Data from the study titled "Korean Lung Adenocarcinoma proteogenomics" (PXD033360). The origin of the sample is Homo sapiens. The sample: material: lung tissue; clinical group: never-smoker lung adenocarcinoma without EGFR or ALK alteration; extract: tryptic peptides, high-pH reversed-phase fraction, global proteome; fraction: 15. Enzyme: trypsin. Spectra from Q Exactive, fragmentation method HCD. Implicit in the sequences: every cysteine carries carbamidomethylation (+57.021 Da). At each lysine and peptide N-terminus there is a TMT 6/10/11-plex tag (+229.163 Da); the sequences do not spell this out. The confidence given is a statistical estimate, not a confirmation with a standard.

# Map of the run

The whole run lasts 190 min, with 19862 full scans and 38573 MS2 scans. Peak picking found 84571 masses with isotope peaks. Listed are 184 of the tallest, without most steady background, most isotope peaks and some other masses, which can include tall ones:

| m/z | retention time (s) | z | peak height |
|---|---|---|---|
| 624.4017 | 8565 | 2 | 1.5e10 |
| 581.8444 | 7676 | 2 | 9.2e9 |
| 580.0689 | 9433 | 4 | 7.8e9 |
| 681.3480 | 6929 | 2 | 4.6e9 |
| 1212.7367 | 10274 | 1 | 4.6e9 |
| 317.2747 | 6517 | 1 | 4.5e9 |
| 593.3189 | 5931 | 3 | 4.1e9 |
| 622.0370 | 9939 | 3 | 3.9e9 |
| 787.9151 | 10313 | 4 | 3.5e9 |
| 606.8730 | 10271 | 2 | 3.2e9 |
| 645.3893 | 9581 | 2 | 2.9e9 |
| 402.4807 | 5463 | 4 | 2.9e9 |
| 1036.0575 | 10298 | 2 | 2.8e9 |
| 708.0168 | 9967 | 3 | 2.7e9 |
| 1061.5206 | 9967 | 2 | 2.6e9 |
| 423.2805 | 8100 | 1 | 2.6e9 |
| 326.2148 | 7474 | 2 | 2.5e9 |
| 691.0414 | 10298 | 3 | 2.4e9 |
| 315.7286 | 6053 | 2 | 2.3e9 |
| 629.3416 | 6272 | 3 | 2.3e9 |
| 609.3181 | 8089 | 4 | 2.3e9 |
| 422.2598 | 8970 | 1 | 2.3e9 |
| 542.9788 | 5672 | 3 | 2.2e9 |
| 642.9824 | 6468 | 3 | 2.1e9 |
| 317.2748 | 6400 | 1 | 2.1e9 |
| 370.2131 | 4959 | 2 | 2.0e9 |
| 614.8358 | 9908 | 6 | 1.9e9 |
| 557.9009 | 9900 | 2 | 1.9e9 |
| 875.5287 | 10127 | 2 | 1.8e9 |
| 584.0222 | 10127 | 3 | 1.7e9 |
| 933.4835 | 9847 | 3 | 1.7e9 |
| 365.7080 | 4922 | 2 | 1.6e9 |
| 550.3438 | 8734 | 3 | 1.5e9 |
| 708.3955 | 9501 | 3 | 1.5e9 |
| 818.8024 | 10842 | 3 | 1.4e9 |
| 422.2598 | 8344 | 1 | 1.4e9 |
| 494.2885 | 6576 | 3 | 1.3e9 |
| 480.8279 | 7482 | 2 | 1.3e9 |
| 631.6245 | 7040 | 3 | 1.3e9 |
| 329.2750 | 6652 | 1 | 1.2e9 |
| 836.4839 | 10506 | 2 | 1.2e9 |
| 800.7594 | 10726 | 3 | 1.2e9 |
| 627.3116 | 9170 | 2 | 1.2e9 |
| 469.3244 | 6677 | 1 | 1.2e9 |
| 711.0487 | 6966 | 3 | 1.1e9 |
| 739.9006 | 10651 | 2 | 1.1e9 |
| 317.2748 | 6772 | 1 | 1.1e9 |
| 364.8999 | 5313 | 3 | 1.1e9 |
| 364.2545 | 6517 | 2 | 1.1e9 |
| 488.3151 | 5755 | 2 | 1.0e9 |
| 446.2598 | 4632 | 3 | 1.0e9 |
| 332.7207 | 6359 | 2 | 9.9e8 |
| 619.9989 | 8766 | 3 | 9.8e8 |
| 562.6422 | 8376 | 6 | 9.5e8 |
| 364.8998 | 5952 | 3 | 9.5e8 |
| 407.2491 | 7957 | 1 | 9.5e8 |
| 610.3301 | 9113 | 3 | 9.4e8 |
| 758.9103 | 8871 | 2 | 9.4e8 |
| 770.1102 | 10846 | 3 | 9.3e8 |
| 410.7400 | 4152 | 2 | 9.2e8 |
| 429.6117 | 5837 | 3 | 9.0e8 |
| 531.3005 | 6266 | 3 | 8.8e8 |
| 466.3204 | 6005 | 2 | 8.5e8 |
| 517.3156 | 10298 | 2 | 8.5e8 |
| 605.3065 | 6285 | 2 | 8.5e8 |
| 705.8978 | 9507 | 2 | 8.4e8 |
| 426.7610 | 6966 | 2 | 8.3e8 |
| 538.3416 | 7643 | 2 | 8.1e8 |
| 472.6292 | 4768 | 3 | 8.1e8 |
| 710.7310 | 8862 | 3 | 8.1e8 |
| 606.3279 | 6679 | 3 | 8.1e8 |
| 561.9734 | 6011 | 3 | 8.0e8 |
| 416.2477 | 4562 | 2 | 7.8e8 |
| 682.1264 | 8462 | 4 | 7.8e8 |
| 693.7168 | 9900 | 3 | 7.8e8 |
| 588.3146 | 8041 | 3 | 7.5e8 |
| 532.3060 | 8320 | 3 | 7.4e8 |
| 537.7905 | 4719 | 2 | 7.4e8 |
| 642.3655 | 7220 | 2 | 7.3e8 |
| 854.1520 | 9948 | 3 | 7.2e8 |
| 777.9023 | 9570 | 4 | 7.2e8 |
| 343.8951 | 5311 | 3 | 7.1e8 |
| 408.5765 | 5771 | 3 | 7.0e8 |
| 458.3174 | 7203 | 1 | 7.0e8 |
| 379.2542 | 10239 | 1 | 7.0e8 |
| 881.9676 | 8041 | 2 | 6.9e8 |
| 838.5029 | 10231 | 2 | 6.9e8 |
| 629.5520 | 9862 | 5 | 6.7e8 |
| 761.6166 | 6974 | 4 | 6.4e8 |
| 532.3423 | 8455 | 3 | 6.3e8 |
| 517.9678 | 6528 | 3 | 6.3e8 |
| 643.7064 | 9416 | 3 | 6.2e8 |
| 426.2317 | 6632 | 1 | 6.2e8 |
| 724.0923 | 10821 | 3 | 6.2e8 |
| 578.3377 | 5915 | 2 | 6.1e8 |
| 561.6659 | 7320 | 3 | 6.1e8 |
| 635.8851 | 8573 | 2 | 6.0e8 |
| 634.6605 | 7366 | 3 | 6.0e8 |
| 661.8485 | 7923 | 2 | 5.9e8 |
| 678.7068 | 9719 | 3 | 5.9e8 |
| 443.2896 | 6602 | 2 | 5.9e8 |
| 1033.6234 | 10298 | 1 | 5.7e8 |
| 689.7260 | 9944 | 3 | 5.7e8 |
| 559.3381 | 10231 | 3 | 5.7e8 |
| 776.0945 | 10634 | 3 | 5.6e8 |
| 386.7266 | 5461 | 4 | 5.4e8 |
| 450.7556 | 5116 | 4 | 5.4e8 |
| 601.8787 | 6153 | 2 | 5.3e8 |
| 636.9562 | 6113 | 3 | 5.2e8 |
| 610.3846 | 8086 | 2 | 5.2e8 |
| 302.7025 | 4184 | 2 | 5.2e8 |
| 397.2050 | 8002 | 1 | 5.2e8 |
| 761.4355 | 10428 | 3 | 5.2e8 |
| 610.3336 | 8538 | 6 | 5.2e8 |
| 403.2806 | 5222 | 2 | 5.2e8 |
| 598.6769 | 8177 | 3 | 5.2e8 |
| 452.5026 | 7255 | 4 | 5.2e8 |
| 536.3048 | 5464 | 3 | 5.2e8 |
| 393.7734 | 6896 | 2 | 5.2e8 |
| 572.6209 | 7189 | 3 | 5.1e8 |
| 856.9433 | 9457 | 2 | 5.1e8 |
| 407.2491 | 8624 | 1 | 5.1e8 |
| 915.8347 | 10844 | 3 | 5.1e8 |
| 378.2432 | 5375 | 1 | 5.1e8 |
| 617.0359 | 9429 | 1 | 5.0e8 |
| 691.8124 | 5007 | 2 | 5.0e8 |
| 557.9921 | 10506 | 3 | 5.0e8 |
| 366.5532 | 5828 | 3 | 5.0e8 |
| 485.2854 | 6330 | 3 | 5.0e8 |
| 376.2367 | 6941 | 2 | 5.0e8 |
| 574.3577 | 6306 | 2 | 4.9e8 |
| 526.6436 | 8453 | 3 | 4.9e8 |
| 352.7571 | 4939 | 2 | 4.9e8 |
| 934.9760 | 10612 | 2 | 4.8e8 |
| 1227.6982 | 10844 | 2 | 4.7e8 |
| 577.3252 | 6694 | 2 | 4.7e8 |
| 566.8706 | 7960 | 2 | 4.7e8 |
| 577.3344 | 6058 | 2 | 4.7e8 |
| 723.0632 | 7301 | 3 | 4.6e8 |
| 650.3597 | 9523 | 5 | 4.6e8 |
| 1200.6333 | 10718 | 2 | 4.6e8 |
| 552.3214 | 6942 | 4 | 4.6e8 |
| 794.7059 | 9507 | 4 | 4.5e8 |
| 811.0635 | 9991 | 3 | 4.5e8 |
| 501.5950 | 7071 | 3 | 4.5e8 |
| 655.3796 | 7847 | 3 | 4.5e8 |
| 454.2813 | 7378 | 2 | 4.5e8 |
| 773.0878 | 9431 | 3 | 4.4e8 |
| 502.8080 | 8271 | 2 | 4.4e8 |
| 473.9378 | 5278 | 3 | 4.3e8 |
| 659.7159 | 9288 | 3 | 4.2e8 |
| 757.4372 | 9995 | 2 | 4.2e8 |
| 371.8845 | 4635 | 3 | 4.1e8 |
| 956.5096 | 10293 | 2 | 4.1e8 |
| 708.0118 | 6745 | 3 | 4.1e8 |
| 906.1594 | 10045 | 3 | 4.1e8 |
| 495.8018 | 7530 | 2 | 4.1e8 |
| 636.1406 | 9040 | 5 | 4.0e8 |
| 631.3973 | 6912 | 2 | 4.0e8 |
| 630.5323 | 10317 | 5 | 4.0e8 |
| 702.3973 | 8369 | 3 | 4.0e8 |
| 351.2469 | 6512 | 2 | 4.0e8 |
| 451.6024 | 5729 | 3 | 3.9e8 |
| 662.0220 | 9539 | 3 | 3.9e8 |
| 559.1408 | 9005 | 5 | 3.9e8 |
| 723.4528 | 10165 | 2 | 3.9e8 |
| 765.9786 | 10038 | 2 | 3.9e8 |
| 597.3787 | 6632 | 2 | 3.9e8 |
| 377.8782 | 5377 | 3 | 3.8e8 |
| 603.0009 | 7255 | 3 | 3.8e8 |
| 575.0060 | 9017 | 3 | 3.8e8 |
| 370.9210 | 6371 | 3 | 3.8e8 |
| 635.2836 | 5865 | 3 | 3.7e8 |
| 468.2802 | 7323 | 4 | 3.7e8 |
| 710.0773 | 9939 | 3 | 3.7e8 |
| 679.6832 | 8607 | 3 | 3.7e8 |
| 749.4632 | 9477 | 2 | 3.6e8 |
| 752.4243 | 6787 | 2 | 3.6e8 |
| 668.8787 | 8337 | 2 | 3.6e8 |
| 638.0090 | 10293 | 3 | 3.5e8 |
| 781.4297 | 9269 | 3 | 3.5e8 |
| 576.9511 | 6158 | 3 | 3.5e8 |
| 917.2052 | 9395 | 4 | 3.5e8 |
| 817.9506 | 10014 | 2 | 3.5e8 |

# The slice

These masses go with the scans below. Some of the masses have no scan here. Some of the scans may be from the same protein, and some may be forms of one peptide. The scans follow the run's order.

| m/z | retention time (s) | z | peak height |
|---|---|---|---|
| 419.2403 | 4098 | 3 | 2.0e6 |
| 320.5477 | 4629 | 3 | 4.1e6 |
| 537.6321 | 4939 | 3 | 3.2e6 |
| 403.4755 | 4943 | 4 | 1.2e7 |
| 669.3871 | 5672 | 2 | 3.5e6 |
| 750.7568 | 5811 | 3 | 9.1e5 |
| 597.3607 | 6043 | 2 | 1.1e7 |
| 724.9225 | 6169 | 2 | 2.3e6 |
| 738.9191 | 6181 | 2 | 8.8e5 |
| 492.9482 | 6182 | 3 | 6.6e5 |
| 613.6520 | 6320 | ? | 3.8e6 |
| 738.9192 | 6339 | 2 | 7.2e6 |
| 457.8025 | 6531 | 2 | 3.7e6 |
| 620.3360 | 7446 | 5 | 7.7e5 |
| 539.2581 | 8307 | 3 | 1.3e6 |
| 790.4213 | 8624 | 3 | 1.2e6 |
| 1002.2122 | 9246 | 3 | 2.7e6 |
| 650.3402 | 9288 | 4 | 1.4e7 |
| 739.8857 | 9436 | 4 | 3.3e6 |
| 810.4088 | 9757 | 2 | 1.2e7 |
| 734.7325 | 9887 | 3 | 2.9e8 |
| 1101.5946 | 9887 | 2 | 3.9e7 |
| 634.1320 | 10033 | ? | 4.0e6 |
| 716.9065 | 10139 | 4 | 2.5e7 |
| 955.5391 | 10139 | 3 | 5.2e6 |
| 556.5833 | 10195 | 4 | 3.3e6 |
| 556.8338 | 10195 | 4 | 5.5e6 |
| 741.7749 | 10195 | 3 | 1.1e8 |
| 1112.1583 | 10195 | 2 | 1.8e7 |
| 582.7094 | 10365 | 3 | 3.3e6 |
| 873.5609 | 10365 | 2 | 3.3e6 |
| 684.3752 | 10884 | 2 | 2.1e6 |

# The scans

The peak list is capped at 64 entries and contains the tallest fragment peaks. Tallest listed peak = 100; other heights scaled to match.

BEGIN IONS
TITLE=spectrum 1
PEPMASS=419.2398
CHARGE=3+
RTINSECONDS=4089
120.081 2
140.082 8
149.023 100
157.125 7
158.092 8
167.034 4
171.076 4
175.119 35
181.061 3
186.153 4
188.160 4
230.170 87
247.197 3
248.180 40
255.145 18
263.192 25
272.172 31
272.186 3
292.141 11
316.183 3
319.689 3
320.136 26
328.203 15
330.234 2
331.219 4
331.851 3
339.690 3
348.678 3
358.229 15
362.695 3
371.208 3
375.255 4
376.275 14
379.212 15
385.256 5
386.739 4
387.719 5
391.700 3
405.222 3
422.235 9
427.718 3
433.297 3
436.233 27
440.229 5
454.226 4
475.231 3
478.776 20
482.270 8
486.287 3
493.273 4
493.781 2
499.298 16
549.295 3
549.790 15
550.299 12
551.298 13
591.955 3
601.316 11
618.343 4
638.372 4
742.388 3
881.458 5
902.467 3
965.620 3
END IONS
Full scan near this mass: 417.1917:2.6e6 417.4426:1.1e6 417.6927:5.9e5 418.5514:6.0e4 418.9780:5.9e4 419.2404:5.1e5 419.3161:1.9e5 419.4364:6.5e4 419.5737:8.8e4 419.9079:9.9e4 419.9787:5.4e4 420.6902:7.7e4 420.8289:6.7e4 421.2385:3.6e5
Call: QQDRNIPR
Estimated probability: 99%
Also possible: none
Source protein: DnaJ homolog subfamily B member 11 (DNAJB11, Q9UBS4)
Peak labels:
mz,ion
175.119,y1
272.172,y2
385.256,y3
499.298,y4
328.203,y5^2
358.229,b1
486.287,b2
601.316,b3
379.212,b4^2
436.233,b5^2
158.092,y1-NH3
255.145,y2-NH3
482.270,y4-NH3
638.372,y5-NH3
319.689,y5-NH3^2
881.458,y7-NH3
427.718,b5-NH3^2
330.234,a1
230.170,intact tag

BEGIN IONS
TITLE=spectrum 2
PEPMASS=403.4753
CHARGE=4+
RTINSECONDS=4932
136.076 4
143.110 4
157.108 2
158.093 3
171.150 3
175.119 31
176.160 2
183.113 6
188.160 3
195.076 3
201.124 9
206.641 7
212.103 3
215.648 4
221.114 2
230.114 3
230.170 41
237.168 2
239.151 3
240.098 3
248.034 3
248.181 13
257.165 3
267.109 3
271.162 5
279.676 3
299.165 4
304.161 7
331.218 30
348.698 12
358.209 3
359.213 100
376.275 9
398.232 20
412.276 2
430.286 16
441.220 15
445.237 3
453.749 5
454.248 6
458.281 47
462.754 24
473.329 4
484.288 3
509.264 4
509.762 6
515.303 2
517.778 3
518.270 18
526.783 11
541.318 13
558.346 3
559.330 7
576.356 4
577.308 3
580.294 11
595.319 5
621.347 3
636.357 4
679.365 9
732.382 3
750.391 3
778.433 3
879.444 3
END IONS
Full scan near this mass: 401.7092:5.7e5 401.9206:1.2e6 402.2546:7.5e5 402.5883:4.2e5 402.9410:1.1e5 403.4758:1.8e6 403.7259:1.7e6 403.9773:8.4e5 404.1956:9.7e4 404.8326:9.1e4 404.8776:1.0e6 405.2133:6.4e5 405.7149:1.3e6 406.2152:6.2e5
Call: EVTQEVVRHER
Estimated probability: 99%
Also possible: none
Source protein: Envoplakin (EVPL, Q92817)
Peak labels:
mz,ion
175.119,y1
304.161,y2
441.220,y3
221.114,y3^2
299.165,y4^2
348.698,y5^2
398.232,y6^2
462.754,y7^2
526.783,y8^2
577.308,y9^2
359.213,b1
458.281,b2
559.330,b3
157.108,y1-H2O
158.093,y1-NH3
580.294,y4-NH3
679.365,y5-NH3
778.433,y6-NH3
453.749,y7-H2O^2
517.778,y8-H2O^2
518.270,y8-NH3^2
541.318,b3-H2O
331.218,a1
430.286,a2
183.113,internal VT-H2O
201.124,internal VT
212.103,internal TQ-H2O
230.114,internal TQ
267.109,internal HE
484.288,internal EVVR
230.170,intact tag

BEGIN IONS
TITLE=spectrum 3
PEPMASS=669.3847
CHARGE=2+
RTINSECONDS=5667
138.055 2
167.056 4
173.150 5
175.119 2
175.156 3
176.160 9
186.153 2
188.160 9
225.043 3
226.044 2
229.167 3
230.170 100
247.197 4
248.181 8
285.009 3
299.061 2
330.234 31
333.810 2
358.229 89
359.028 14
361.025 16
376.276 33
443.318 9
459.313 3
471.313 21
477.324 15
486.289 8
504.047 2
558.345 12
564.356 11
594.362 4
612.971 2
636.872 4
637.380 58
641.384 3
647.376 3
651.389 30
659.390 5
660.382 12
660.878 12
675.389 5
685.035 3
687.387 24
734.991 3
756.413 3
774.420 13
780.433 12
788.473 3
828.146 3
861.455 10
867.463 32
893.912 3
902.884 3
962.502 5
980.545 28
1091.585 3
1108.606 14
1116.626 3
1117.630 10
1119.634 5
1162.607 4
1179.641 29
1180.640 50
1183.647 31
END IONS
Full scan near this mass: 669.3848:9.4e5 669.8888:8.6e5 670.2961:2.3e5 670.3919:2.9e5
Call: QLSESSTK
Estimated probability: 99%
Also possible: none
Source protein: Rab11 family-interacting protein 1 (RAB11FIP1, Q6WKZ4)
Peak labels:
mz,ion
376.276,y1
477.324,y2
564.356,y3
651.389,y4
780.433,y5
867.463,y6
980.545,y7
358.229,b1
471.313,b2
558.345,b3
687.387,b4
774.420,b5
861.455,b6
962.502,b7
459.313,y2-H2O
756.413,b5-H2O
330.234,a1
443.318,a2
659.390,a4
660.382,parent-H2O^2
660.878,parent-NH3^2
230.170,intact tag

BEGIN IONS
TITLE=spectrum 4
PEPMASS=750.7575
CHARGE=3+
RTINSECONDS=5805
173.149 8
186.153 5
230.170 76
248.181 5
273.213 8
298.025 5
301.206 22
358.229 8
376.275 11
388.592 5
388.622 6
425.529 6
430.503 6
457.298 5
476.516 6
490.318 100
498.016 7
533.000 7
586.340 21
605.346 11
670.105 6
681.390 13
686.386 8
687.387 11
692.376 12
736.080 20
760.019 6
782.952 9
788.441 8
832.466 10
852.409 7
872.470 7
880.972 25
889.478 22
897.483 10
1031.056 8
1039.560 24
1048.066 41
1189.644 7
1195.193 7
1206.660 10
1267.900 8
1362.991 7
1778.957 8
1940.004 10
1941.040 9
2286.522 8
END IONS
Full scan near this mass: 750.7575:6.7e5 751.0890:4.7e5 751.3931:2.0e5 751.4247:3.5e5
Call: AGVETTTPSKQSN[+0.9840]NK
Estimated probability: 99%
Also possible: none
Source protein: Immunoglobulin lambda constant 2 (IGLC2, P0DOY2) (or a close relative)
Peak labels:
mz,ion
376.275,y1
490.318,y2
605.346,y3
692.376,y4
681.390,y8^2
897.483,y12^2
301.206,b1
358.229,b2
457.298,b3
586.340,b4
687.387,b5
788.441,b6
889.478,b7
880.972,b13^2
872.470,b13-NH3^2
273.213,a1
230.170,intact tag

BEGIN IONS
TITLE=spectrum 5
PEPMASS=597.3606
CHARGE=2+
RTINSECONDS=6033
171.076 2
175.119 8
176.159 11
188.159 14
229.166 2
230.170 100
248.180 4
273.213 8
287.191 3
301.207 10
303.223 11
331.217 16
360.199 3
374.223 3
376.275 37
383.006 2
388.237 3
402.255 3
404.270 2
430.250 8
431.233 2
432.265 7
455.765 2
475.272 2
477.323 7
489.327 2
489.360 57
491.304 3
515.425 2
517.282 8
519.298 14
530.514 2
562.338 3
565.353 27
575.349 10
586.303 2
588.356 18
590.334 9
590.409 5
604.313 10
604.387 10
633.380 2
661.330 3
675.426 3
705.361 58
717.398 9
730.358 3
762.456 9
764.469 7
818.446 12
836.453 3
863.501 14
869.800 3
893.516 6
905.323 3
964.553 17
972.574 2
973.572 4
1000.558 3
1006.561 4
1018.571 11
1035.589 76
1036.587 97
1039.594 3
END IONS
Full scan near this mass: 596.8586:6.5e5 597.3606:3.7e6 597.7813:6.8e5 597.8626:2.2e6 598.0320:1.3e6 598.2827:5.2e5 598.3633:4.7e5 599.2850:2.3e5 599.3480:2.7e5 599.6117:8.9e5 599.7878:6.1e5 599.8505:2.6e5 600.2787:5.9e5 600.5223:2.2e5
Call: TASTDLK
Estimated probability: 85%
Also possible: none
Source protein: Rab11 family-interacting protein 1 (RAB11FIP1, Q6WKZ4)
Peak labels:
mz,ion
376.275,y1
489.360,y2
604.387,y3
863.501,y6
331.217,b1
402.255,b2
590.334,b4
705.361,b5
818.446,b6
303.223,a1
562.338,a4
588.356,parent-H2O^2
230.170,intact tag

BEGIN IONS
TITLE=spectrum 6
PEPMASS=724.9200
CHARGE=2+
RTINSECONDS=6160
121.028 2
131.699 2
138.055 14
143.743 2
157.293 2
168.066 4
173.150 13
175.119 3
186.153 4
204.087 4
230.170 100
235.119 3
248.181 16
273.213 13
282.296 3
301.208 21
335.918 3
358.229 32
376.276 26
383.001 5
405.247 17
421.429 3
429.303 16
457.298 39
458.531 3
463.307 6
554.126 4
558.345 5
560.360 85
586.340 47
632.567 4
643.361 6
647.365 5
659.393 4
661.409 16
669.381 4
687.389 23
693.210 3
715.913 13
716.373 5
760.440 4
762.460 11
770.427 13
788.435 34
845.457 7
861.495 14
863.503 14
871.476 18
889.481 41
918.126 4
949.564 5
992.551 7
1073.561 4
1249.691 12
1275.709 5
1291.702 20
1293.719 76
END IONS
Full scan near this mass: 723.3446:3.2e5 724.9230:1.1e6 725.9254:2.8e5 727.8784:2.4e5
Compared with scan 4, this peptide measures about 801.43 Da lighter. Shared peaks include that scan's b1, b2, b3, b4, b5, b6, b7 and y1.
Call: AGVETTTPSK
Estimated probability: 99%
Also possible: none
Source protein: Immunoglobulin lambda constant 2 (IGLC2, P0DOY2) (or a close relative)
Peak labels:
mz,ion
376.276,y1
463.307,y2
560.360,y3
661.409,y4
762.460,y5
863.503,y6
992.551,y7
301.208,b1
358.229,b2
457.298,b3
586.340,b4
687.389,b5
788.435,b6
889.481,b7
1073.561,b9
669.381,b5-H2O
770.427,b6-H2O
871.476,b7-H2O
273.213,a1
429.303,a3
558.345,a4
659.393,a5
760.440,a6
715.913,parent-H2O^2
230.170,intact tag

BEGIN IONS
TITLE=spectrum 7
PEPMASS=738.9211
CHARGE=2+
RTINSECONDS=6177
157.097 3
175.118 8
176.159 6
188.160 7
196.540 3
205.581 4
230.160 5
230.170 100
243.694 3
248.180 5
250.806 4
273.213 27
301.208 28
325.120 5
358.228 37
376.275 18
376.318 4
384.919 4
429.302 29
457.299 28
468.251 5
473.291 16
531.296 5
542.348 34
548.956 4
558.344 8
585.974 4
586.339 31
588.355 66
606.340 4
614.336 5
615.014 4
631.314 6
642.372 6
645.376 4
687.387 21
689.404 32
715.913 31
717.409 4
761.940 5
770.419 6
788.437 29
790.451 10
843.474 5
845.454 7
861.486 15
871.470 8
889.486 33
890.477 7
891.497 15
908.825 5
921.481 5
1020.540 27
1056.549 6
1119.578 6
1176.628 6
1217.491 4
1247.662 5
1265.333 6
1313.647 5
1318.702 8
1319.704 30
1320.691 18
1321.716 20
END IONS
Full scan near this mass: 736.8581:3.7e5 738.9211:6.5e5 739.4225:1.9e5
Relative to scan 6, this peptide measures about 28.00 Da heavier. Shared peaks include scan 6's b1, b2, b3, b4, b5, b6, b7 and y1. Moved by the same mass: that scan's y3 to 588.355, y4 to 689.404, y5 to 790.451, y6 to 891.497, y7 to 1020.540.
Call: AGVETTTPS[+27.9949]K
Estimated probability: 90%
Also possible: none
Source protein: Immunoglobulin lambda constant 2 (IGLC2, P0DOY2) (or a close relative)
Peak labels:
mz,ion
376.275,y1
588.355,y3
689.404,y4
790.451,y5
891.497,y6
1020.540,y7
1176.628,y9
301.208,b1
358.228,b2
457.299,b3
586.339,b4
687.387,b5
788.437,b6
889.486,b7
473.291,y2-H2O
770.419,b6-H2O
871.470,b7-H2O
273.213,a1
429.302,a3
558.344,a4
861.486,a7
157.097,internal GV
230.170,intact tag

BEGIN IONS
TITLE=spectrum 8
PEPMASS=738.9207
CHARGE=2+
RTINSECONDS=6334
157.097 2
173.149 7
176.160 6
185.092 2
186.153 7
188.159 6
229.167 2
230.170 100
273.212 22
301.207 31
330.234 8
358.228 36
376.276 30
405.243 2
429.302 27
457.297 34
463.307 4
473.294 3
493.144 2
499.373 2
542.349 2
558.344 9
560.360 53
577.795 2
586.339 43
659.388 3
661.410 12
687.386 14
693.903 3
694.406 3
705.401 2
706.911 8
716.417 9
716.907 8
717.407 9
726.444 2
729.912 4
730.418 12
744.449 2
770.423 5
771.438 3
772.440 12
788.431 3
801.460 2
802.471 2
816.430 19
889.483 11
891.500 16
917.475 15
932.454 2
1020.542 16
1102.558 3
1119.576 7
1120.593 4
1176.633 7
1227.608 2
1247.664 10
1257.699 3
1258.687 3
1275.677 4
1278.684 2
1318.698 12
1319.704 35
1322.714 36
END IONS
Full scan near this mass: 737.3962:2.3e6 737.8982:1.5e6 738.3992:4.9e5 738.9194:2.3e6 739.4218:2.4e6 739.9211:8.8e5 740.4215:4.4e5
Same precursor as scan 7, but 3 min later. A modification may sit on another residue here, which would move the fragments between the two sites. Shared peaks include scan 7's b2, b3, b4, b5, y1, y6, y7 and y9.
Call: AGVETT[+27.9949]TPSK
Estimated probability: 75%
Also possible: AGVETTT[+27.9949]PSK (confidence 10%)
Source protein: Immunoglobulin lambda constant 2 (IGLC2, P0DOY2) (or a close relative)
Peak labels for the leading candidate:
mz,ion
376.276,y1
463.307,y2
560.360,y3
661.410,y4
891.500,y6
1020.542,y7
1176.633,y9
301.207,b1
358.228,b2
457.297,b3
586.339,b4
687.386,b5
816.430,b6
917.475,b7
542.349,y3-H2O
772.440,y5-H2O
273.212,a1
330.234,a2
429.302,a3
558.344,a4
659.388,a5
788.431,a6
889.483,a7
729.912,parent-H2O^2
157.097,internal GV
185.092,internal PS
230.170,intact tag

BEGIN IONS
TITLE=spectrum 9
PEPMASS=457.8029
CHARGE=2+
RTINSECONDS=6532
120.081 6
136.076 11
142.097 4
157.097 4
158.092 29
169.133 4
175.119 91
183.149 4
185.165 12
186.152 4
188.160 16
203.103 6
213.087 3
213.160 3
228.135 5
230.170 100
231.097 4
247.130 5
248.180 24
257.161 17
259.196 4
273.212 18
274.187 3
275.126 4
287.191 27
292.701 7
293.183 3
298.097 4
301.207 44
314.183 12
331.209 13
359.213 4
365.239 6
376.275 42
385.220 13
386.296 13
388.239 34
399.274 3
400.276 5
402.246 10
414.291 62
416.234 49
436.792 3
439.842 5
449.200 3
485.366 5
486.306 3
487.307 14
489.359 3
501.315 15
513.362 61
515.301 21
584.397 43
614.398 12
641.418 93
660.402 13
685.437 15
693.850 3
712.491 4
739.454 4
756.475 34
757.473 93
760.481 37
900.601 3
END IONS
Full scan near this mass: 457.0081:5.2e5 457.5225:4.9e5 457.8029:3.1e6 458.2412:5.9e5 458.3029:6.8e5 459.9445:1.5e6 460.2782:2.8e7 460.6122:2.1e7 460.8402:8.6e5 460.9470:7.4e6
Call: ALVAGVR
Estimated probability: 99%
Also possible: none
Source protein: Mevalonate kinase (MVK, Q03426)
Peak labels:
mz,ion
175.119,y1
274.187,y2
331.209,y3
402.246,y4
501.315,y5
614.398,y6
301.207,b1
414.291,b2
513.362,b3
584.397,b4
641.418,b5
158.092,y1-NH3
257.161,y2-NH3
314.183,y3-NH3
385.220,y4-NH3
273.212,a1
386.296,a2
485.366,a3
157.097,internal GV
185.165,internal LV-CO
213.160,internal LV
228.135,internal VAG
230.170,intact tag

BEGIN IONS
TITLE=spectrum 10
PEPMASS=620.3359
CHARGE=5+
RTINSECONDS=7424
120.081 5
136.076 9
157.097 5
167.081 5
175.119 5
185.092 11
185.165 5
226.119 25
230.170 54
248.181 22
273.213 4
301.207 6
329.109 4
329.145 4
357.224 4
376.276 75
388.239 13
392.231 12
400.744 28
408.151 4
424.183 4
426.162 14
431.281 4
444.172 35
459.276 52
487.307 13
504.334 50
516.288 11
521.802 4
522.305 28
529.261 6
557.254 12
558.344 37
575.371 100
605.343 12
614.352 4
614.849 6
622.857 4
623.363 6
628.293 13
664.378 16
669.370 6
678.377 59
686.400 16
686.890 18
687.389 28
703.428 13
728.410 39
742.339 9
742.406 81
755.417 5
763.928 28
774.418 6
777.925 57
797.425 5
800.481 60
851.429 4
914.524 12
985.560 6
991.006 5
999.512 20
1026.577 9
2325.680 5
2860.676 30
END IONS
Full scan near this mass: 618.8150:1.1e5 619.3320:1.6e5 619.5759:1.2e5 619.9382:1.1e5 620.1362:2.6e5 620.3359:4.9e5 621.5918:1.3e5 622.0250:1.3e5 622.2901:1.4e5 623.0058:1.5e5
Call: ASAVESLRPSQQAPSGSDLANPQAQK selected as M+2
Estimated probability: 99%
Also possible: none
Source protein: Envoplakin (EVPL, Q92817)
Peak labels:
mz,ion
376.276,y1
504.334,y2
575.371,y3
703.428,y4
800.481,y5
400.744,y5^2
914.524,y6
985.560,y7
301.207,b1
388.239,b2
459.276,b3
558.344,b4
687.389,b5
774.418,b6
522.305,b8^2
614.352,b10^2
678.377,b11^2
742.406,b12^2
777.925,b13^2
999.512,b18^2
487.307,y2-NH3
686.400,y4-NH3
392.231,y5-NH3^2
669.370,b5-H2O
1026.577,b8-NH3
605.343,b10-H2O^2
273.213,a1
431.281,a3
157.097,internal PS-CO
167.081,internal PS-H2O
185.092,internal PS
226.119,internal PQ
329.145,internal PSGS
357.224,internal SLR
444.172,internal PSGSD
557.254,internal PSGSDL
230.170,intact tag
614.849,b10^2 13C

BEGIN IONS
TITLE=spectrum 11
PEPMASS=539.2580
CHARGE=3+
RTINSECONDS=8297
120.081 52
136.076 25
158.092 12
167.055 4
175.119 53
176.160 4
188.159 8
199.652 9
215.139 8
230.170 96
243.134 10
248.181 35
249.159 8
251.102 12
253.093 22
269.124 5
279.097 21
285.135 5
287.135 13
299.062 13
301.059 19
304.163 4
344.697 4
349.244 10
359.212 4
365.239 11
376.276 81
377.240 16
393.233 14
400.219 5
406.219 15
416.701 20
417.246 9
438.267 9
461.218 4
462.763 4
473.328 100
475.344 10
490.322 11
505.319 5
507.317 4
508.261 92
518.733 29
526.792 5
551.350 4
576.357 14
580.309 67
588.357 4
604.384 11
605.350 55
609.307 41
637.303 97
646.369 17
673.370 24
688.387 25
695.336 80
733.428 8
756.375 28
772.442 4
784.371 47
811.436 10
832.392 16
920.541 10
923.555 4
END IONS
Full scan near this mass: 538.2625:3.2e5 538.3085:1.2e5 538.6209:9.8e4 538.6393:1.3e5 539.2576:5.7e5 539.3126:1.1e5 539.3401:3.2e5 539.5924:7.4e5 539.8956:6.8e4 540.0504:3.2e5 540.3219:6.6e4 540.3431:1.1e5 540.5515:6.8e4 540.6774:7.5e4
Call: YDEFHDYLER
Estimated probability: 99%
Also possible: none
Source protein: Ubiquitin carboxyl-terminal hydrolase 47 (USP47, Q96K76)
Peak labels:
mz,ion
175.119,y1
304.163,y2
417.246,y3
580.309,y4
695.336,y5
832.392,y6
416.701,y6^2
393.233,b1
508.261,b2
637.303,b3
784.371,b4
461.218,b5^2
518.733,b6^2
158.092,y1-NH3
287.135,y2-NH3
400.219,y3-NH3
365.239,a1
609.307,a3
756.375,a4
215.139,internal LE-CO
243.134,internal LE
251.102,internal DY-CO
253.093,internal HD
279.097,internal DY
285.135,internal FH
120.081,Imm-F
136.076,Imm-Y
230.170,intact tag

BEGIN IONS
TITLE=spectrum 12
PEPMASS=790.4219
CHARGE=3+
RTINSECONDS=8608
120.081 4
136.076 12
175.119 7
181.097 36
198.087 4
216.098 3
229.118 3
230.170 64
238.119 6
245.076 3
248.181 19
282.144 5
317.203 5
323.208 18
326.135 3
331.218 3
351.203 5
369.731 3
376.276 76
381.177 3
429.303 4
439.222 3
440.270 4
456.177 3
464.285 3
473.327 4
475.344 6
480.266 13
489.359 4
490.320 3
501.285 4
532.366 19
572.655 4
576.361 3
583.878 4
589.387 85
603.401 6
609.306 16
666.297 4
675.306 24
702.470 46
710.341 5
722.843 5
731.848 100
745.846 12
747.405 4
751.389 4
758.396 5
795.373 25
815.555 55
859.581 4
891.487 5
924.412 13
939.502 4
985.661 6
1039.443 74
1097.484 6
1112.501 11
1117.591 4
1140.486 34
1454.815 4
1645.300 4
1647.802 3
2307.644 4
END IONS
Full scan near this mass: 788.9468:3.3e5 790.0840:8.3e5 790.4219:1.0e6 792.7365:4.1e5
Call: SYEGEEDTPM[+15.9949]GLLLGGVK
Estimated probability: 80%
Also possible: SYEGEEDTP[+15.9949]MGLLLGGVK (confidence 10%)
Source protein: Ubiquitin carboxyl-terminal hydrolase 47 (USP47, Q96K76)
Peak labels for the leading candidate:
mz,ion
376.276,y1
475.344,y2
532.366,y3
589.387,y4
702.470,y5
815.555,y6
985.661,y8
317.203,b1
480.266,b2
609.306,b3
795.373,b5
924.412,b6
1039.443,b7
1140.486,b8
1112.501,a8
245.076,internal ED
136.076,Imm-Y
230.170,intact tag

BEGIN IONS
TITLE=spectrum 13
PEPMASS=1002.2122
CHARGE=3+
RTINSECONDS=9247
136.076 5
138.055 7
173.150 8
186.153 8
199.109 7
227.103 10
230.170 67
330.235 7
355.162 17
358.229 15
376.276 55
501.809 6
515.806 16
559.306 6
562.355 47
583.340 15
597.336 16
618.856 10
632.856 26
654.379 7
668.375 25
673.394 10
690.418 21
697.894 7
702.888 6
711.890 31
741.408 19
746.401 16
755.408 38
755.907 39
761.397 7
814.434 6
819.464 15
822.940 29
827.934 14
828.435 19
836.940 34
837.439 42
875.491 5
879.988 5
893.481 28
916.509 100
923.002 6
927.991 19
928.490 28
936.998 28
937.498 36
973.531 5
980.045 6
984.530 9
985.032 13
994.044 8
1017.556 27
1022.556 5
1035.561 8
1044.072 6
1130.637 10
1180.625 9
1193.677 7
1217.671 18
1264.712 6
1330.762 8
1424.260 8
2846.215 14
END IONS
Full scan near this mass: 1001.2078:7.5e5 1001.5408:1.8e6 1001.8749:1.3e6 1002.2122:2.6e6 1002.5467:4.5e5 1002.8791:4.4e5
Call: QSNNKYAASSYLSLTPEQWK selected as M+2
Estimated probability: 99%
Also possible: none
Source protein: Immunoglobulin lambda constant 2 (IGLC2, P0DOY2) (or a close relative)
Peak labels:
mz,ion
376.276,y1
562.355,y2
690.418,y3
819.464,y4
916.509,y5
1017.556,y6
1130.637,y7
1217.671,y8
1330.762,y9
358.229,b1
559.306,b3
515.806,b5^2
1193.677,b6
597.336,b6^2
1264.712,b7
632.856,b7^2
668.375,b8^2
711.890,b9^2
755.408,b10^2
836.940,b11^2
893.481,b12^2
936.998,b13^2
1044.072,b15^2
673.394,y3-NH3
702.888,b9-H2O^2
746.401,b10-H2O^2
827.934,b11-H2O^2
927.991,b13-H2O^2
928.490,b13-NH3^2
984.530,b14-H2O^2
985.032,b14-NH3^2
330.235,a1
199.109,internal TP
227.103,internal PE
355.162,internal PEQ
136.076,Imm-Y
230.170,intact tag
755.907,b10^2 13C
828.435,b11-H2O^2 13C
837.439,b11^2 13C
937.498,b13^2 13C

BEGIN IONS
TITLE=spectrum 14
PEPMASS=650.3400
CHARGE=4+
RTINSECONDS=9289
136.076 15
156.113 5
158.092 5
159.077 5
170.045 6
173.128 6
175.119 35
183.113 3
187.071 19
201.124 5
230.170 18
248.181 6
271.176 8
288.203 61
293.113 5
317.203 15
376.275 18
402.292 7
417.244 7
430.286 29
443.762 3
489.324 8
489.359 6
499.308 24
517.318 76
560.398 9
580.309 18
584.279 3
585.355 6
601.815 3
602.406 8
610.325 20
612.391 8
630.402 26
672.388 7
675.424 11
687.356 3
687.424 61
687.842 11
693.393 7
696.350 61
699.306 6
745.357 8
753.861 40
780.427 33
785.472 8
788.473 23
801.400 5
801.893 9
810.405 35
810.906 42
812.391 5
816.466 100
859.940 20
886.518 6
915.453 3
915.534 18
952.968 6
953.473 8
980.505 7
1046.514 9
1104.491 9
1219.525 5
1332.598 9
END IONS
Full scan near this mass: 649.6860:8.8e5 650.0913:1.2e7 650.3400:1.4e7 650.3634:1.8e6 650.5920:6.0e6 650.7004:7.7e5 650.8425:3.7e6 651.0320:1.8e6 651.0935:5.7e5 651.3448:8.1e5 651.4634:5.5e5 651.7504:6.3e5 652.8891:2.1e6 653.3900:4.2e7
Call: SLSLGEVLDGDRM[+15.9949]AESLYEIR
Estimated probability: 99%
Also possible: none
Source protein: Transmembrane 9 superfamily member 1 (TM9SF1, O15321)
Peak labels:
mz,ion
175.119,y1
288.203,y2
417.244,y3
580.309,y4
693.393,y5
780.427,y6
980.505,y8
317.203,b1
430.286,b2
517.318,b3
630.402,b4
687.424,b5
816.466,b6
915.534,b7
953.473,b16^2
158.092,y1-NH3
271.176,y2-NH3
499.308,b3-H2O
612.391,b4-H2O
801.400,b13-NH3^2
402.292,a2
489.324,a3
602.406,a4
788.473,a6
159.077,internal GE-CO
173.128,internal LS-CO
183.113,internal LS-H2O
187.071,internal GE
201.124,internal LS
293.113,internal YE
136.076,Imm-Y
230.170,intact tag

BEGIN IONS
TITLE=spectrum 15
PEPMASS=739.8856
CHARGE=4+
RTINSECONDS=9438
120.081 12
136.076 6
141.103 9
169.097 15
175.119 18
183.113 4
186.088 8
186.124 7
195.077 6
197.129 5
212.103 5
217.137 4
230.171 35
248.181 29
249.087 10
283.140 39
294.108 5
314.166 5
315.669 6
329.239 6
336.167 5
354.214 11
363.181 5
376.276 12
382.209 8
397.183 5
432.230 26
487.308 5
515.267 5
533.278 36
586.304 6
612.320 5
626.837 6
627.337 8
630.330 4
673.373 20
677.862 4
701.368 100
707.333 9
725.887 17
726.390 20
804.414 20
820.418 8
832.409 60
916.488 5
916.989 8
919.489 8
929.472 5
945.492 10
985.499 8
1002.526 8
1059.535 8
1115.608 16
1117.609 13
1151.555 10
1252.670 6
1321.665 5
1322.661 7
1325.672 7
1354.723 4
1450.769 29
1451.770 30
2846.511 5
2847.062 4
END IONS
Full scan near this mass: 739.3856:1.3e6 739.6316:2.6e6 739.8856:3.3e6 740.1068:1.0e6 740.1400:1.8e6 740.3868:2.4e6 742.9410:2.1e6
Call: SDTPAMLNPANVPTHLM[+15.9949]VLCCVLR selected as M+2
Estimated probability: 70%
Also possible: SDTPAMLNP[+15.9949]ANVPTHLMVLCCVLR selected as M+2 (confidence 5%); SDTPAMLNPANVP[+15.9949]THLMVLCCVLR selected as M+2 (confidence 5%); SDTPAMLNPAN[+0.9840]VPTHLM[+15.9949]VLCCVLR selected as M+1 (confidence 5%)
Source protein: Constitutive coactivator of PPAR-gamma-like protein 1 (FAM120A, Q9NZB2)
Peak labels for the leading candidate:
mz,ion
175.119,y1
707.333,y5
820.418,y6
919.489,y7
432.230,b2
533.278,b3
630.330,b4
701.368,b5
832.409,b6
945.492,b7
1059.535,b8
1002.526,y8-CH4SO
1115.608,y9-CH4SO
1252.670,y10-CH4SO
1450.769,y12-CH4SO
515.267,b3-H2O
612.320,b4-H2O
673.373,a5
804.414,a6
985.499,parent^3
283.140,internal NPA
336.167,internal PTH
382.209,internal PANV
397.183,internal NPAN
230.171,intact tag
1451.770,y12-CH4SO 13C

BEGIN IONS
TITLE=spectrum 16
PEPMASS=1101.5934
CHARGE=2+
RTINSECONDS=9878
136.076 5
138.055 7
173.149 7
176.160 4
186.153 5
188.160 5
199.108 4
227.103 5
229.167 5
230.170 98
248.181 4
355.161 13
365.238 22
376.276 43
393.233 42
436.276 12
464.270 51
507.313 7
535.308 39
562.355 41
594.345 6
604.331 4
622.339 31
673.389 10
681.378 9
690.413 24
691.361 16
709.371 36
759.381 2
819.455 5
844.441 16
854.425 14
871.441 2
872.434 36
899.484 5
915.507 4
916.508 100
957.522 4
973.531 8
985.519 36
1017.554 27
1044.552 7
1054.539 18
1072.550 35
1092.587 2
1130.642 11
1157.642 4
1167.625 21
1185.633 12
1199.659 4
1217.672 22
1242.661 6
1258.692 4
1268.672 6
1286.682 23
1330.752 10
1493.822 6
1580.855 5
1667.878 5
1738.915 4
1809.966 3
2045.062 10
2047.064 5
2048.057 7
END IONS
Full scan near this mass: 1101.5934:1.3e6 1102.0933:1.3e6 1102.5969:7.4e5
Call: YAASSYLSLTPEQWK
Estimated probability: 99%
Also possible: none
Source protein: Immunoglobulin lambda constant 2 (IGLC2, P0DOY2) (or a close relative)
Peak labels:
mz,ion
376.276,y1
562.355,y2
690.413,y3
819.455,y4
916.508,y5
1017.554,y6
1130.642,y7
1217.672,y8
1330.752,y9
1493.822,y10
1580.855,y11
1667.878,y12
1738.915,y13
1809.966,y14
393.233,b1
464.270,b2
535.308,b3
622.339,b4
709.371,b5
872.434,b6
985.519,b7
1072.550,b8
1185.633,b9
1286.682,b10
673.389,y3-NH3
899.484,y5-NH3
1199.659,y8-H2O
604.331,b4-H2O
691.361,b5-H2O
854.425,b6-H2O
1054.539,b8-H2O
1167.625,b9-H2O
1268.672,b10-H2O
365.238,a1
436.276,a2
507.313,a3
594.345,a4
681.378,a5
844.441,a6
957.522,a7
1044.552,a8
1157.642,a9
1258.692,a10
1092.587,parent-H2O^2
199.108,internal TP
227.103,internal PE
355.161,internal PEQ
136.076,Imm-Y
230.170,intact tag

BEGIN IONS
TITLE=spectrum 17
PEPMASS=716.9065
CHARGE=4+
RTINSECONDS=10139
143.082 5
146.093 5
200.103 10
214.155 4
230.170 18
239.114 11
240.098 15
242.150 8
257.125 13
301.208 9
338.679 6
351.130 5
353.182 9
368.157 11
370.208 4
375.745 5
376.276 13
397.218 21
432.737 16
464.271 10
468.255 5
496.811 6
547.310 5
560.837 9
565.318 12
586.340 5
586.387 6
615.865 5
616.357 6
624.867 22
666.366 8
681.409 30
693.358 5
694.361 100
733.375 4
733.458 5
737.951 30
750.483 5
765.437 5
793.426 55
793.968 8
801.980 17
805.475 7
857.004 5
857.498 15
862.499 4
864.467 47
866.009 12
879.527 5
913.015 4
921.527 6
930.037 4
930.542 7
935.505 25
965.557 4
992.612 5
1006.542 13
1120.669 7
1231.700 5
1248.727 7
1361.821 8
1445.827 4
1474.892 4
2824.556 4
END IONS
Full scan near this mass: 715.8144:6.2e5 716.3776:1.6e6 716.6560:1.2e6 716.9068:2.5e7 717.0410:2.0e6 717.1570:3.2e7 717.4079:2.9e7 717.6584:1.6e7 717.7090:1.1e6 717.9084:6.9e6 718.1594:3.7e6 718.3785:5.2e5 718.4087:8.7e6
Call: AYTEVAAAQQQLLQQLEFARK
Estimated probability: 99%
Also possible: none
Source protein: Envoplakin (EVPL, Q92817)
Peak labels:
mz,ion
376.276,y1
750.483,y4
375.745,y4^2
879.527,y5
992.612,y6
496.811,y6^2
1120.669,y7
560.837,y7^2
1248.727,y8
624.867,y8^2
1361.821,y9
681.409,y9^2
1474.892,y10
737.951,y10^2
801.980,y11^2
866.009,y12^2
930.037,y13^2
965.557,y14^2
301.208,b1
464.271,b2
565.318,b3
694.361,b4
793.426,b5
864.467,b6
935.505,b7
1006.542,b8
586.387,y3-NH3
733.458,y4-NH3
862.499,y5-NH3
1231.700,y8-NH3
615.865,y8-H2O^2
616.357,y8-NH3^2
857.004,y12-H2O^2
857.498,y12-NH3^2
921.527,y13-NH3^2
547.310,b3-H2O
666.366,a4
765.437,a5
143.082,internal AA
200.103,internal AQ
214.155,internal QL-CO
242.150,internal QL
257.125,internal QQ
370.208,internal QQL
230.170,intact tag
930.542,y13^2 13C

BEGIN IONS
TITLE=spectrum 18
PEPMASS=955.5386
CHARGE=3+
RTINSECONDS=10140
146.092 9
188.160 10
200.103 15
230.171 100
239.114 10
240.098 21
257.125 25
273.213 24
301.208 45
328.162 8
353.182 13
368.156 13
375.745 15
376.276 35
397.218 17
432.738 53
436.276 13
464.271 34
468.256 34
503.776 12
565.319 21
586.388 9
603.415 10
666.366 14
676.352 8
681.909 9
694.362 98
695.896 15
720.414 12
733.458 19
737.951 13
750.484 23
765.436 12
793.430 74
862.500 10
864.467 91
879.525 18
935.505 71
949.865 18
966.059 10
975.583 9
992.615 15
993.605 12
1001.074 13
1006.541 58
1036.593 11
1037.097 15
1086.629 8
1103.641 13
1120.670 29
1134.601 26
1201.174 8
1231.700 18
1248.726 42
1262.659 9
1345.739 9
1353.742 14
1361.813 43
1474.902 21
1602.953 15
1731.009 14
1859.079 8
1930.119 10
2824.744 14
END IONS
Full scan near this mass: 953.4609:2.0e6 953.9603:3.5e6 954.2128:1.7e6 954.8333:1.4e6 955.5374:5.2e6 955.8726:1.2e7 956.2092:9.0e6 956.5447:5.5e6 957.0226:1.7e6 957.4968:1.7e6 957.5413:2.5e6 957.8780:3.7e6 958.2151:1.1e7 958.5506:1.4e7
Same neutral mass as scan 17, at another charge and at about the same time. Shared peaks include scan 17's y4^2, y5, y6, y7, y8, y9, y10 and y10^2.
Call: AYTEVAAAQQQLLQQLEFARK
Estimated probability: 99%
Also possible: none
Source protein: Envoplakin (EVPL, Q92817)
Peak labels:
mz,ion
376.276,y1
603.415,y3
750.484,y4
375.745,y4^2
879.525,y5
992.615,y6
1120.670,y7
1248.726,y8
1361.813,y9
1474.902,y10
737.951,y10^2
1602.953,y11
1731.009,y12
1859.079,y13
1930.119,y14
1001.074,y15^2
1036.593,y16^2
1201.174,y19^2
301.208,b1
464.271,b2
565.319,b3
694.362,b4
793.430,b5
864.467,b6
935.505,b7
1006.541,b8
1134.601,b9
1262.659,b10
586.388,y3-NH3
733.458,y4-NH3
862.500,y5-NH3
975.583,y6-NH3
1103.641,y7-NH3
1231.700,y8-NH3
676.352,b4-H2O
273.213,a1
436.276,a2
666.366,a4
765.436,a5
949.865,parent-NH3^3
200.103,internal AQ
257.125,internal QQ
328.162,internal AQQ
230.171,intact tag
1037.097,y16^2 13C

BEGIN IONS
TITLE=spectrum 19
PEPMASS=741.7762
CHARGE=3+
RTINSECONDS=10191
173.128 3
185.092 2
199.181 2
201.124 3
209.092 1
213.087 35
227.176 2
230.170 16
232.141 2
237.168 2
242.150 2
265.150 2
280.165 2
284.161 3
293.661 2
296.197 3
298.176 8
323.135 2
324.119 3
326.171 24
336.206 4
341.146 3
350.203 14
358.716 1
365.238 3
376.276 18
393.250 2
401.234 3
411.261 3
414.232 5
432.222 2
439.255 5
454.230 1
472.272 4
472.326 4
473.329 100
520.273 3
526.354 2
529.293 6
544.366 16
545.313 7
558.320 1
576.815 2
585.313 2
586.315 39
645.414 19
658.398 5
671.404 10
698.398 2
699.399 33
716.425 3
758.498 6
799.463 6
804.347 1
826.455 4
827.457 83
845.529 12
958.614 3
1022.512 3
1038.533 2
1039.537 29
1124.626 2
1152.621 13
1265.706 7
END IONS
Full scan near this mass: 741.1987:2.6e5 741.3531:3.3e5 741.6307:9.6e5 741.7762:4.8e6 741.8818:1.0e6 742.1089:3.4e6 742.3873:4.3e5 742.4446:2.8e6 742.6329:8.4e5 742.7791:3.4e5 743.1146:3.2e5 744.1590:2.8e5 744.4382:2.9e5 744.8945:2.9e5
Call: GNAGGIQPDLLISLTAPK
Estimated probability: 99%
Also possible: none
Source protein: NAD(P)H-hydrate epimerase (NAXE, Q8NCW5)
Peak labels:
mz,ion
376.276,y1
473.329,y2
237.168,y2^2
544.366,y3
645.414,y4
758.498,y5
845.529,y6
958.614,y7
401.234,b2
472.272,b3
529.293,b4
586.315,b5
699.399,b6
827.457,b7
1039.537,b9
1152.621,b10
1265.706,b11
526.354,y3-H2O
1022.512,b9-NH3
558.320,a5
671.404,a6
799.463,a7
1124.626,a10
173.128,internal IS-CO
185.092,internal PD-CO
199.181,internal LL-CO
201.124,internal IS
213.087,internal PD
227.176,internal LL
242.150,internal IQ
326.171,internal PDL
341.146,internal QPD
439.255,internal PDLL
454.230,internal IQPD
230.170,intact tag

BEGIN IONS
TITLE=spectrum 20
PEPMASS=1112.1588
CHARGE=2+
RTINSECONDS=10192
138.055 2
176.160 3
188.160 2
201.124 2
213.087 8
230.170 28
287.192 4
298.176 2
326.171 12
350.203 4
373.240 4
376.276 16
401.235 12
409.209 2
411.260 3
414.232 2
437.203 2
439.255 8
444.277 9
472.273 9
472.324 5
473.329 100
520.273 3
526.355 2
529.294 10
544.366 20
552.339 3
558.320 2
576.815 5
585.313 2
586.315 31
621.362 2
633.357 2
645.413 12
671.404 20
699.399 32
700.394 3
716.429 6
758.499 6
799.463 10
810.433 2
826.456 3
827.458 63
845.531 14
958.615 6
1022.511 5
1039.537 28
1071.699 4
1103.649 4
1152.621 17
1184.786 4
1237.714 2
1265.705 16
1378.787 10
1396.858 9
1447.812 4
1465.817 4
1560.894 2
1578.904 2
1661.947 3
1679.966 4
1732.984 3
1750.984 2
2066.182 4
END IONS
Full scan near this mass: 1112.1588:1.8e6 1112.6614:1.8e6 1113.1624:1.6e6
Same neutral mass as scan 19, in a different charge state and at about the same time. Shared peaks include scan 19's b11, y1, y2, y3, y4, y5, y6 and y7.
Call: GNAGGIQPDLLISLTAPK
Estimated probability: 99%
Also possible: none
Source protein: NAD(P)H-hydrate epimerase (NAXE, Q8NCW5)
Peak labels:
mz,ion
376.276,y1
473.329,y2
544.366,y3
645.413,y4
758.499,y5
845.531,y6
958.615,y7
1071.699,y8
1184.786,y9
1396.858,y11
287.192,b1
401.235,b2
472.273,b3
529.294,b4
586.315,b5
699.399,b6
827.458,b7
1039.537,b9
1152.621,b10
1265.705,b11
1378.787,b12
1465.817,b13
1578.904,b14
1679.966,b15
1750.984,b16
526.355,y3-H2O
810.433,b7-NH3
1022.511,b9-NH3
1447.812,b13-H2O
1560.894,b14-H2O
1661.947,b15-H2O
1732.984,b16-H2O
373.240,a2
444.277,a3
558.320,a5
671.404,a6
799.463,a7
1237.714,a11
1103.649,parent-NH3^2
201.124,internal IS
213.087,internal PD
326.171,internal PDL
439.255,internal PDLL
552.339,internal PDLLI
230.170,intact tag

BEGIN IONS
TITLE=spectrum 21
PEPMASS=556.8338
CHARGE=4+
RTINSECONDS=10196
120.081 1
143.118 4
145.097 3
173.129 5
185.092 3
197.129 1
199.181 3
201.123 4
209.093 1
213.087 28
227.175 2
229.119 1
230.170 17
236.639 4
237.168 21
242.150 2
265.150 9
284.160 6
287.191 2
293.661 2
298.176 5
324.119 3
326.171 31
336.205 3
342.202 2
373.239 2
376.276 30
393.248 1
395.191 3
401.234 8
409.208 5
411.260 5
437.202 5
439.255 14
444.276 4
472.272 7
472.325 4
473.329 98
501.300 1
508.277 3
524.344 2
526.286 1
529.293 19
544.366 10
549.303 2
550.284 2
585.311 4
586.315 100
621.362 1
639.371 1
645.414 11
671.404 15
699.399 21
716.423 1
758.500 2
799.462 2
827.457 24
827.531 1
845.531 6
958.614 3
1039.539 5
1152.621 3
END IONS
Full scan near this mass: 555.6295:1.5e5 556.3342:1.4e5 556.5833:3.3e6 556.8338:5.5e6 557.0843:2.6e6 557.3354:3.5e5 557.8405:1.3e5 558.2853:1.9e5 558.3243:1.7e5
Call: GNAGGIQPDLLISLTAPK selected as M+1
Estimated probability: 99%
Also possible: none
Source protein: NAD(P)H-hydrate epimerase (NAXE, Q8NCW5)
Peak labels:
mz,ion
376.276,y1
473.329,y2
237.168,y2^2
544.366,y3
645.414,y4
758.500,y5
845.531,y6
958.614,y7
287.191,b1
401.234,b2
472.272,b3
529.293,b4
586.315,b5
699.399,b6
827.457,b7
1039.539,b9
1152.621,b10
373.239,a2
444.276,a3
501.300,a4
671.404,a6
799.462,a7
173.129,internal IS-CO
185.092,internal PD-CO
199.181,internal LL-CO
201.123,internal IS
213.087,internal PD
227.175,internal LL
229.119,internal DL
242.150,internal IQ
326.171,internal PDL
342.202,internal DLL
439.255,internal PDLL
639.371,internal PDLLIS
230.170,intact tag

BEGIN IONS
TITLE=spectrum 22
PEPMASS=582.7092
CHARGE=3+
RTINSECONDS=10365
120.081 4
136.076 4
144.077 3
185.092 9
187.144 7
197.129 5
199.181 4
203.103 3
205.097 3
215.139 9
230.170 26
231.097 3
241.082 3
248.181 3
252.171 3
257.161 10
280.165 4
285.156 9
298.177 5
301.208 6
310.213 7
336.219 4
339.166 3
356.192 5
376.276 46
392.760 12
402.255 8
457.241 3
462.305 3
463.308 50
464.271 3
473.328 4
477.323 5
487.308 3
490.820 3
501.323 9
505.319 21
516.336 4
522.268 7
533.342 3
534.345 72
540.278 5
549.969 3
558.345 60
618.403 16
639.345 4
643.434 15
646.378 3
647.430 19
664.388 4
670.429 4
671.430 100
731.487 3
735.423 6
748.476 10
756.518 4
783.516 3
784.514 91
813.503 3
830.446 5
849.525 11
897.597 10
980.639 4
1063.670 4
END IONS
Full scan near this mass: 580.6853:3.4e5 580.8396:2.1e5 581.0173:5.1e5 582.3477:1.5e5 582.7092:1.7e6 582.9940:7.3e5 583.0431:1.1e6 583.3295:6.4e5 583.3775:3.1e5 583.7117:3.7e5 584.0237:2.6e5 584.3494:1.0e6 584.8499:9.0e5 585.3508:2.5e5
Call: ATVGILITTIASK
Estimated probability: 99%
Also possible: none
Source protein: Transportin-1 (TNPO1, Q92973)
Peak labels:
mz,ion
376.276,y1
463.308,y2
534.345,y3
647.430,y4
748.476,y5
849.525,y6
301.208,b1
402.255,b2
501.323,b3
558.345,b4
671.430,b5
784.514,b6
897.597,b7
516.336,y3-H2O
980.639,b8-H2O
473.328,a3
643.434,a5
756.518,a6
185.092,internal TT-H2O
187.144,internal IT-CO
197.129,internal IT-H2O
203.103,internal TT
215.139,internal IT
230.170,intact tag

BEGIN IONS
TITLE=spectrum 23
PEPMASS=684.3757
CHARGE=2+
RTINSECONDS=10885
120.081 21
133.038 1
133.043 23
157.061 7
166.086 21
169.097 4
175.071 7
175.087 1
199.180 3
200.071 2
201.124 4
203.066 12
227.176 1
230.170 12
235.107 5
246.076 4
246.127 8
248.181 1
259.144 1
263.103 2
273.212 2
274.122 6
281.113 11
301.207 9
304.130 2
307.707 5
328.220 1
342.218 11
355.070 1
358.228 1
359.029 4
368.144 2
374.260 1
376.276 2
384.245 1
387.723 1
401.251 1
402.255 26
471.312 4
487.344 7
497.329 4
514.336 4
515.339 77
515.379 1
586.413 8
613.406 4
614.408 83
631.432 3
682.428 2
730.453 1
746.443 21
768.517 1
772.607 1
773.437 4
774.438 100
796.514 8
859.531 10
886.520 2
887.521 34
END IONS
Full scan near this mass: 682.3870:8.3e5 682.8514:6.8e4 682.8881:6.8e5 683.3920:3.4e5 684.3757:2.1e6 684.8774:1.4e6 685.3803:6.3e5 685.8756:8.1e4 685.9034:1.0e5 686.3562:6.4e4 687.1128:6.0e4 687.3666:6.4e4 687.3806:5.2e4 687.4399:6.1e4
Call: ATLVCLISDF
Estimated probability: 99%
Also possible: none
Source protein: Immunoglobulin lambda constant 2 (IGLC2, P0DOY2) (or a close relative)
Peak labels:
mz,ion
166.086,y1
281.113,y2
368.144,y3
301.207,b1
402.255,b2
515.339,b3
614.408,b4
774.438,b5
887.521,b6
263.103,y2-H2O
384.245,b2-H2O
497.329,b3-H2O
273.212,a1
374.260,a2
487.344,a3
586.413,a4
746.443,a5
859.531,a6
175.071,internal SD-CO
199.180,internal LI-CO
201.124,internal IS
203.066,internal SD
227.176,internal LI
246.127,internal CL-CO
274.122,internal CL
120.081,Imm-F
133.043,Imm-C(cam)
230.170,intact tag

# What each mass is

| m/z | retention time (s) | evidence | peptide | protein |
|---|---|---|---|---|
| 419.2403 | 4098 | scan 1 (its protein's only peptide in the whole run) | QQDRNIPR | DNAJB11 (rests on one peptide) |
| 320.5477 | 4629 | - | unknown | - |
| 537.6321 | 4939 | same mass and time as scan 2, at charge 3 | EVTQEVVRHER | EVPL |
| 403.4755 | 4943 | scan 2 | EVTQEVVRHER | EVPL |
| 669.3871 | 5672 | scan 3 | QLSESSTK | RAB11FIP1 |
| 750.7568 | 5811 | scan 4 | AGVETTTPSKQSN[+0.9840]NK | IGLC2 (or a close relative) |
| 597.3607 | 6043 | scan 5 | TASTDLK | RAB11FIP1 |
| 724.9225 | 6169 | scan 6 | AGVETTTPSK | IGLC2 (or a close relative) |
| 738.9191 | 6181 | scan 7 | AGVETTTPS[+27.9949]K | IGLC2 (or a close relative) |
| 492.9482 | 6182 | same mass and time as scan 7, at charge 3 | AGVETTTPS[+27.9949]K | IGLC2 (or a close relative) |
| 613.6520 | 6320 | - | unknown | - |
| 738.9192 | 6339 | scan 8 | AGVETT[+27.9949]TPSK (site uncertain) | IGLC2 (or a close relative) |
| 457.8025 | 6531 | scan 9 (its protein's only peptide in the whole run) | ALVAGVR | MVK (rests on one peptide) |
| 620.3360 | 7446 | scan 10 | ASAVESLRPSQQAPSGSDLANPQAQK selected as M+2 | EVPL |
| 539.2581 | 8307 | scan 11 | YDEFHDYLER | USP47 |
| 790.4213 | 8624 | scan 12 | SYEGEEDTPM[+15.9949]GLLLGGVK (site uncertain) | USP47 |
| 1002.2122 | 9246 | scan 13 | QSNNKYAASSYLSLTPEQWK selected as M+2 | IGLC2 (or a close relative) |
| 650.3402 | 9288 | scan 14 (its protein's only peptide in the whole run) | SLSLGEVLDGDRM[+15.9949]AESLYEIR | TM9SF1 (rests on one peptide) |
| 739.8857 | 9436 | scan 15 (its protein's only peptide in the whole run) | SDTPAMLNPANVPTHLM[+15.9949]VLCCVLR selected as M+2 (modification uncertain) | FAM120A (rests on one peptide) |
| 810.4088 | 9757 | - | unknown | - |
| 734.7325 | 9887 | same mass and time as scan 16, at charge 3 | YAASSYLSLTPEQWK | IGLC2 (or a close relative) |
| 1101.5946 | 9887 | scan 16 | YAASSYLSLTPEQWK | IGLC2 (or a close relative) |
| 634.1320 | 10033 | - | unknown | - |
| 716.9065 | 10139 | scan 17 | AYTEVAAAQQQLLQQLEFARK | EVPL |
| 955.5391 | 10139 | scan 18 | AYTEVAAAQQQLLQQLEFARK | EVPL |
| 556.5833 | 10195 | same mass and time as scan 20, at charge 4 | GNAGGIQPDLLISLTAPK | NAXE |
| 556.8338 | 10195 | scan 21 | GNAGGIQPDLLISLTAPK selected as M+1 | NAXE |
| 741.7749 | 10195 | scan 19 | GNAGGIQPDLLISLTAPK | NAXE |
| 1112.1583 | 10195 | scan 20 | GNAGGIQPDLLISLTAPK | NAXE |
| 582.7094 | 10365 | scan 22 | ATVGILITTIASK | TNPO1 |
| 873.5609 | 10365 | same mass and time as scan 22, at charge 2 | ATVGILITTIASK | TNPO1 |
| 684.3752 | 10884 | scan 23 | ATLVCLISDF | IGLC2 (or a close relative) |

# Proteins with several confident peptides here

- Scans 2, 10, 17 and 18: 3 peptides of Envoplakin (EVPL, Q92817). These scans cover residues 501-526, 863-883 and 1252-1262 of its 2033 residues.
- Scans 3 and 5: 2 peptides of Rab11 family-interacting protein 1 (RAB11FIP1, Q6WKZ4). These scans cover residues 278-284 and 380-387 of its 1283 residues.
- Scans 4, 6, 7, 8, 13, 16 and 23: 5 peptides of Immunoglobulin lambda constant 2 (IGLC2, P0DOY2). These scans cover residues 24-33 and 51-80 of its 106 residues. Each could also come from a close relative.
- Scans 11 and 12: 2 peptides of Ubiquitin carboxyl-terminal hydrolase 47 (USP47, Q96K76). These scans cover residues 661-688 of its 1375 residues.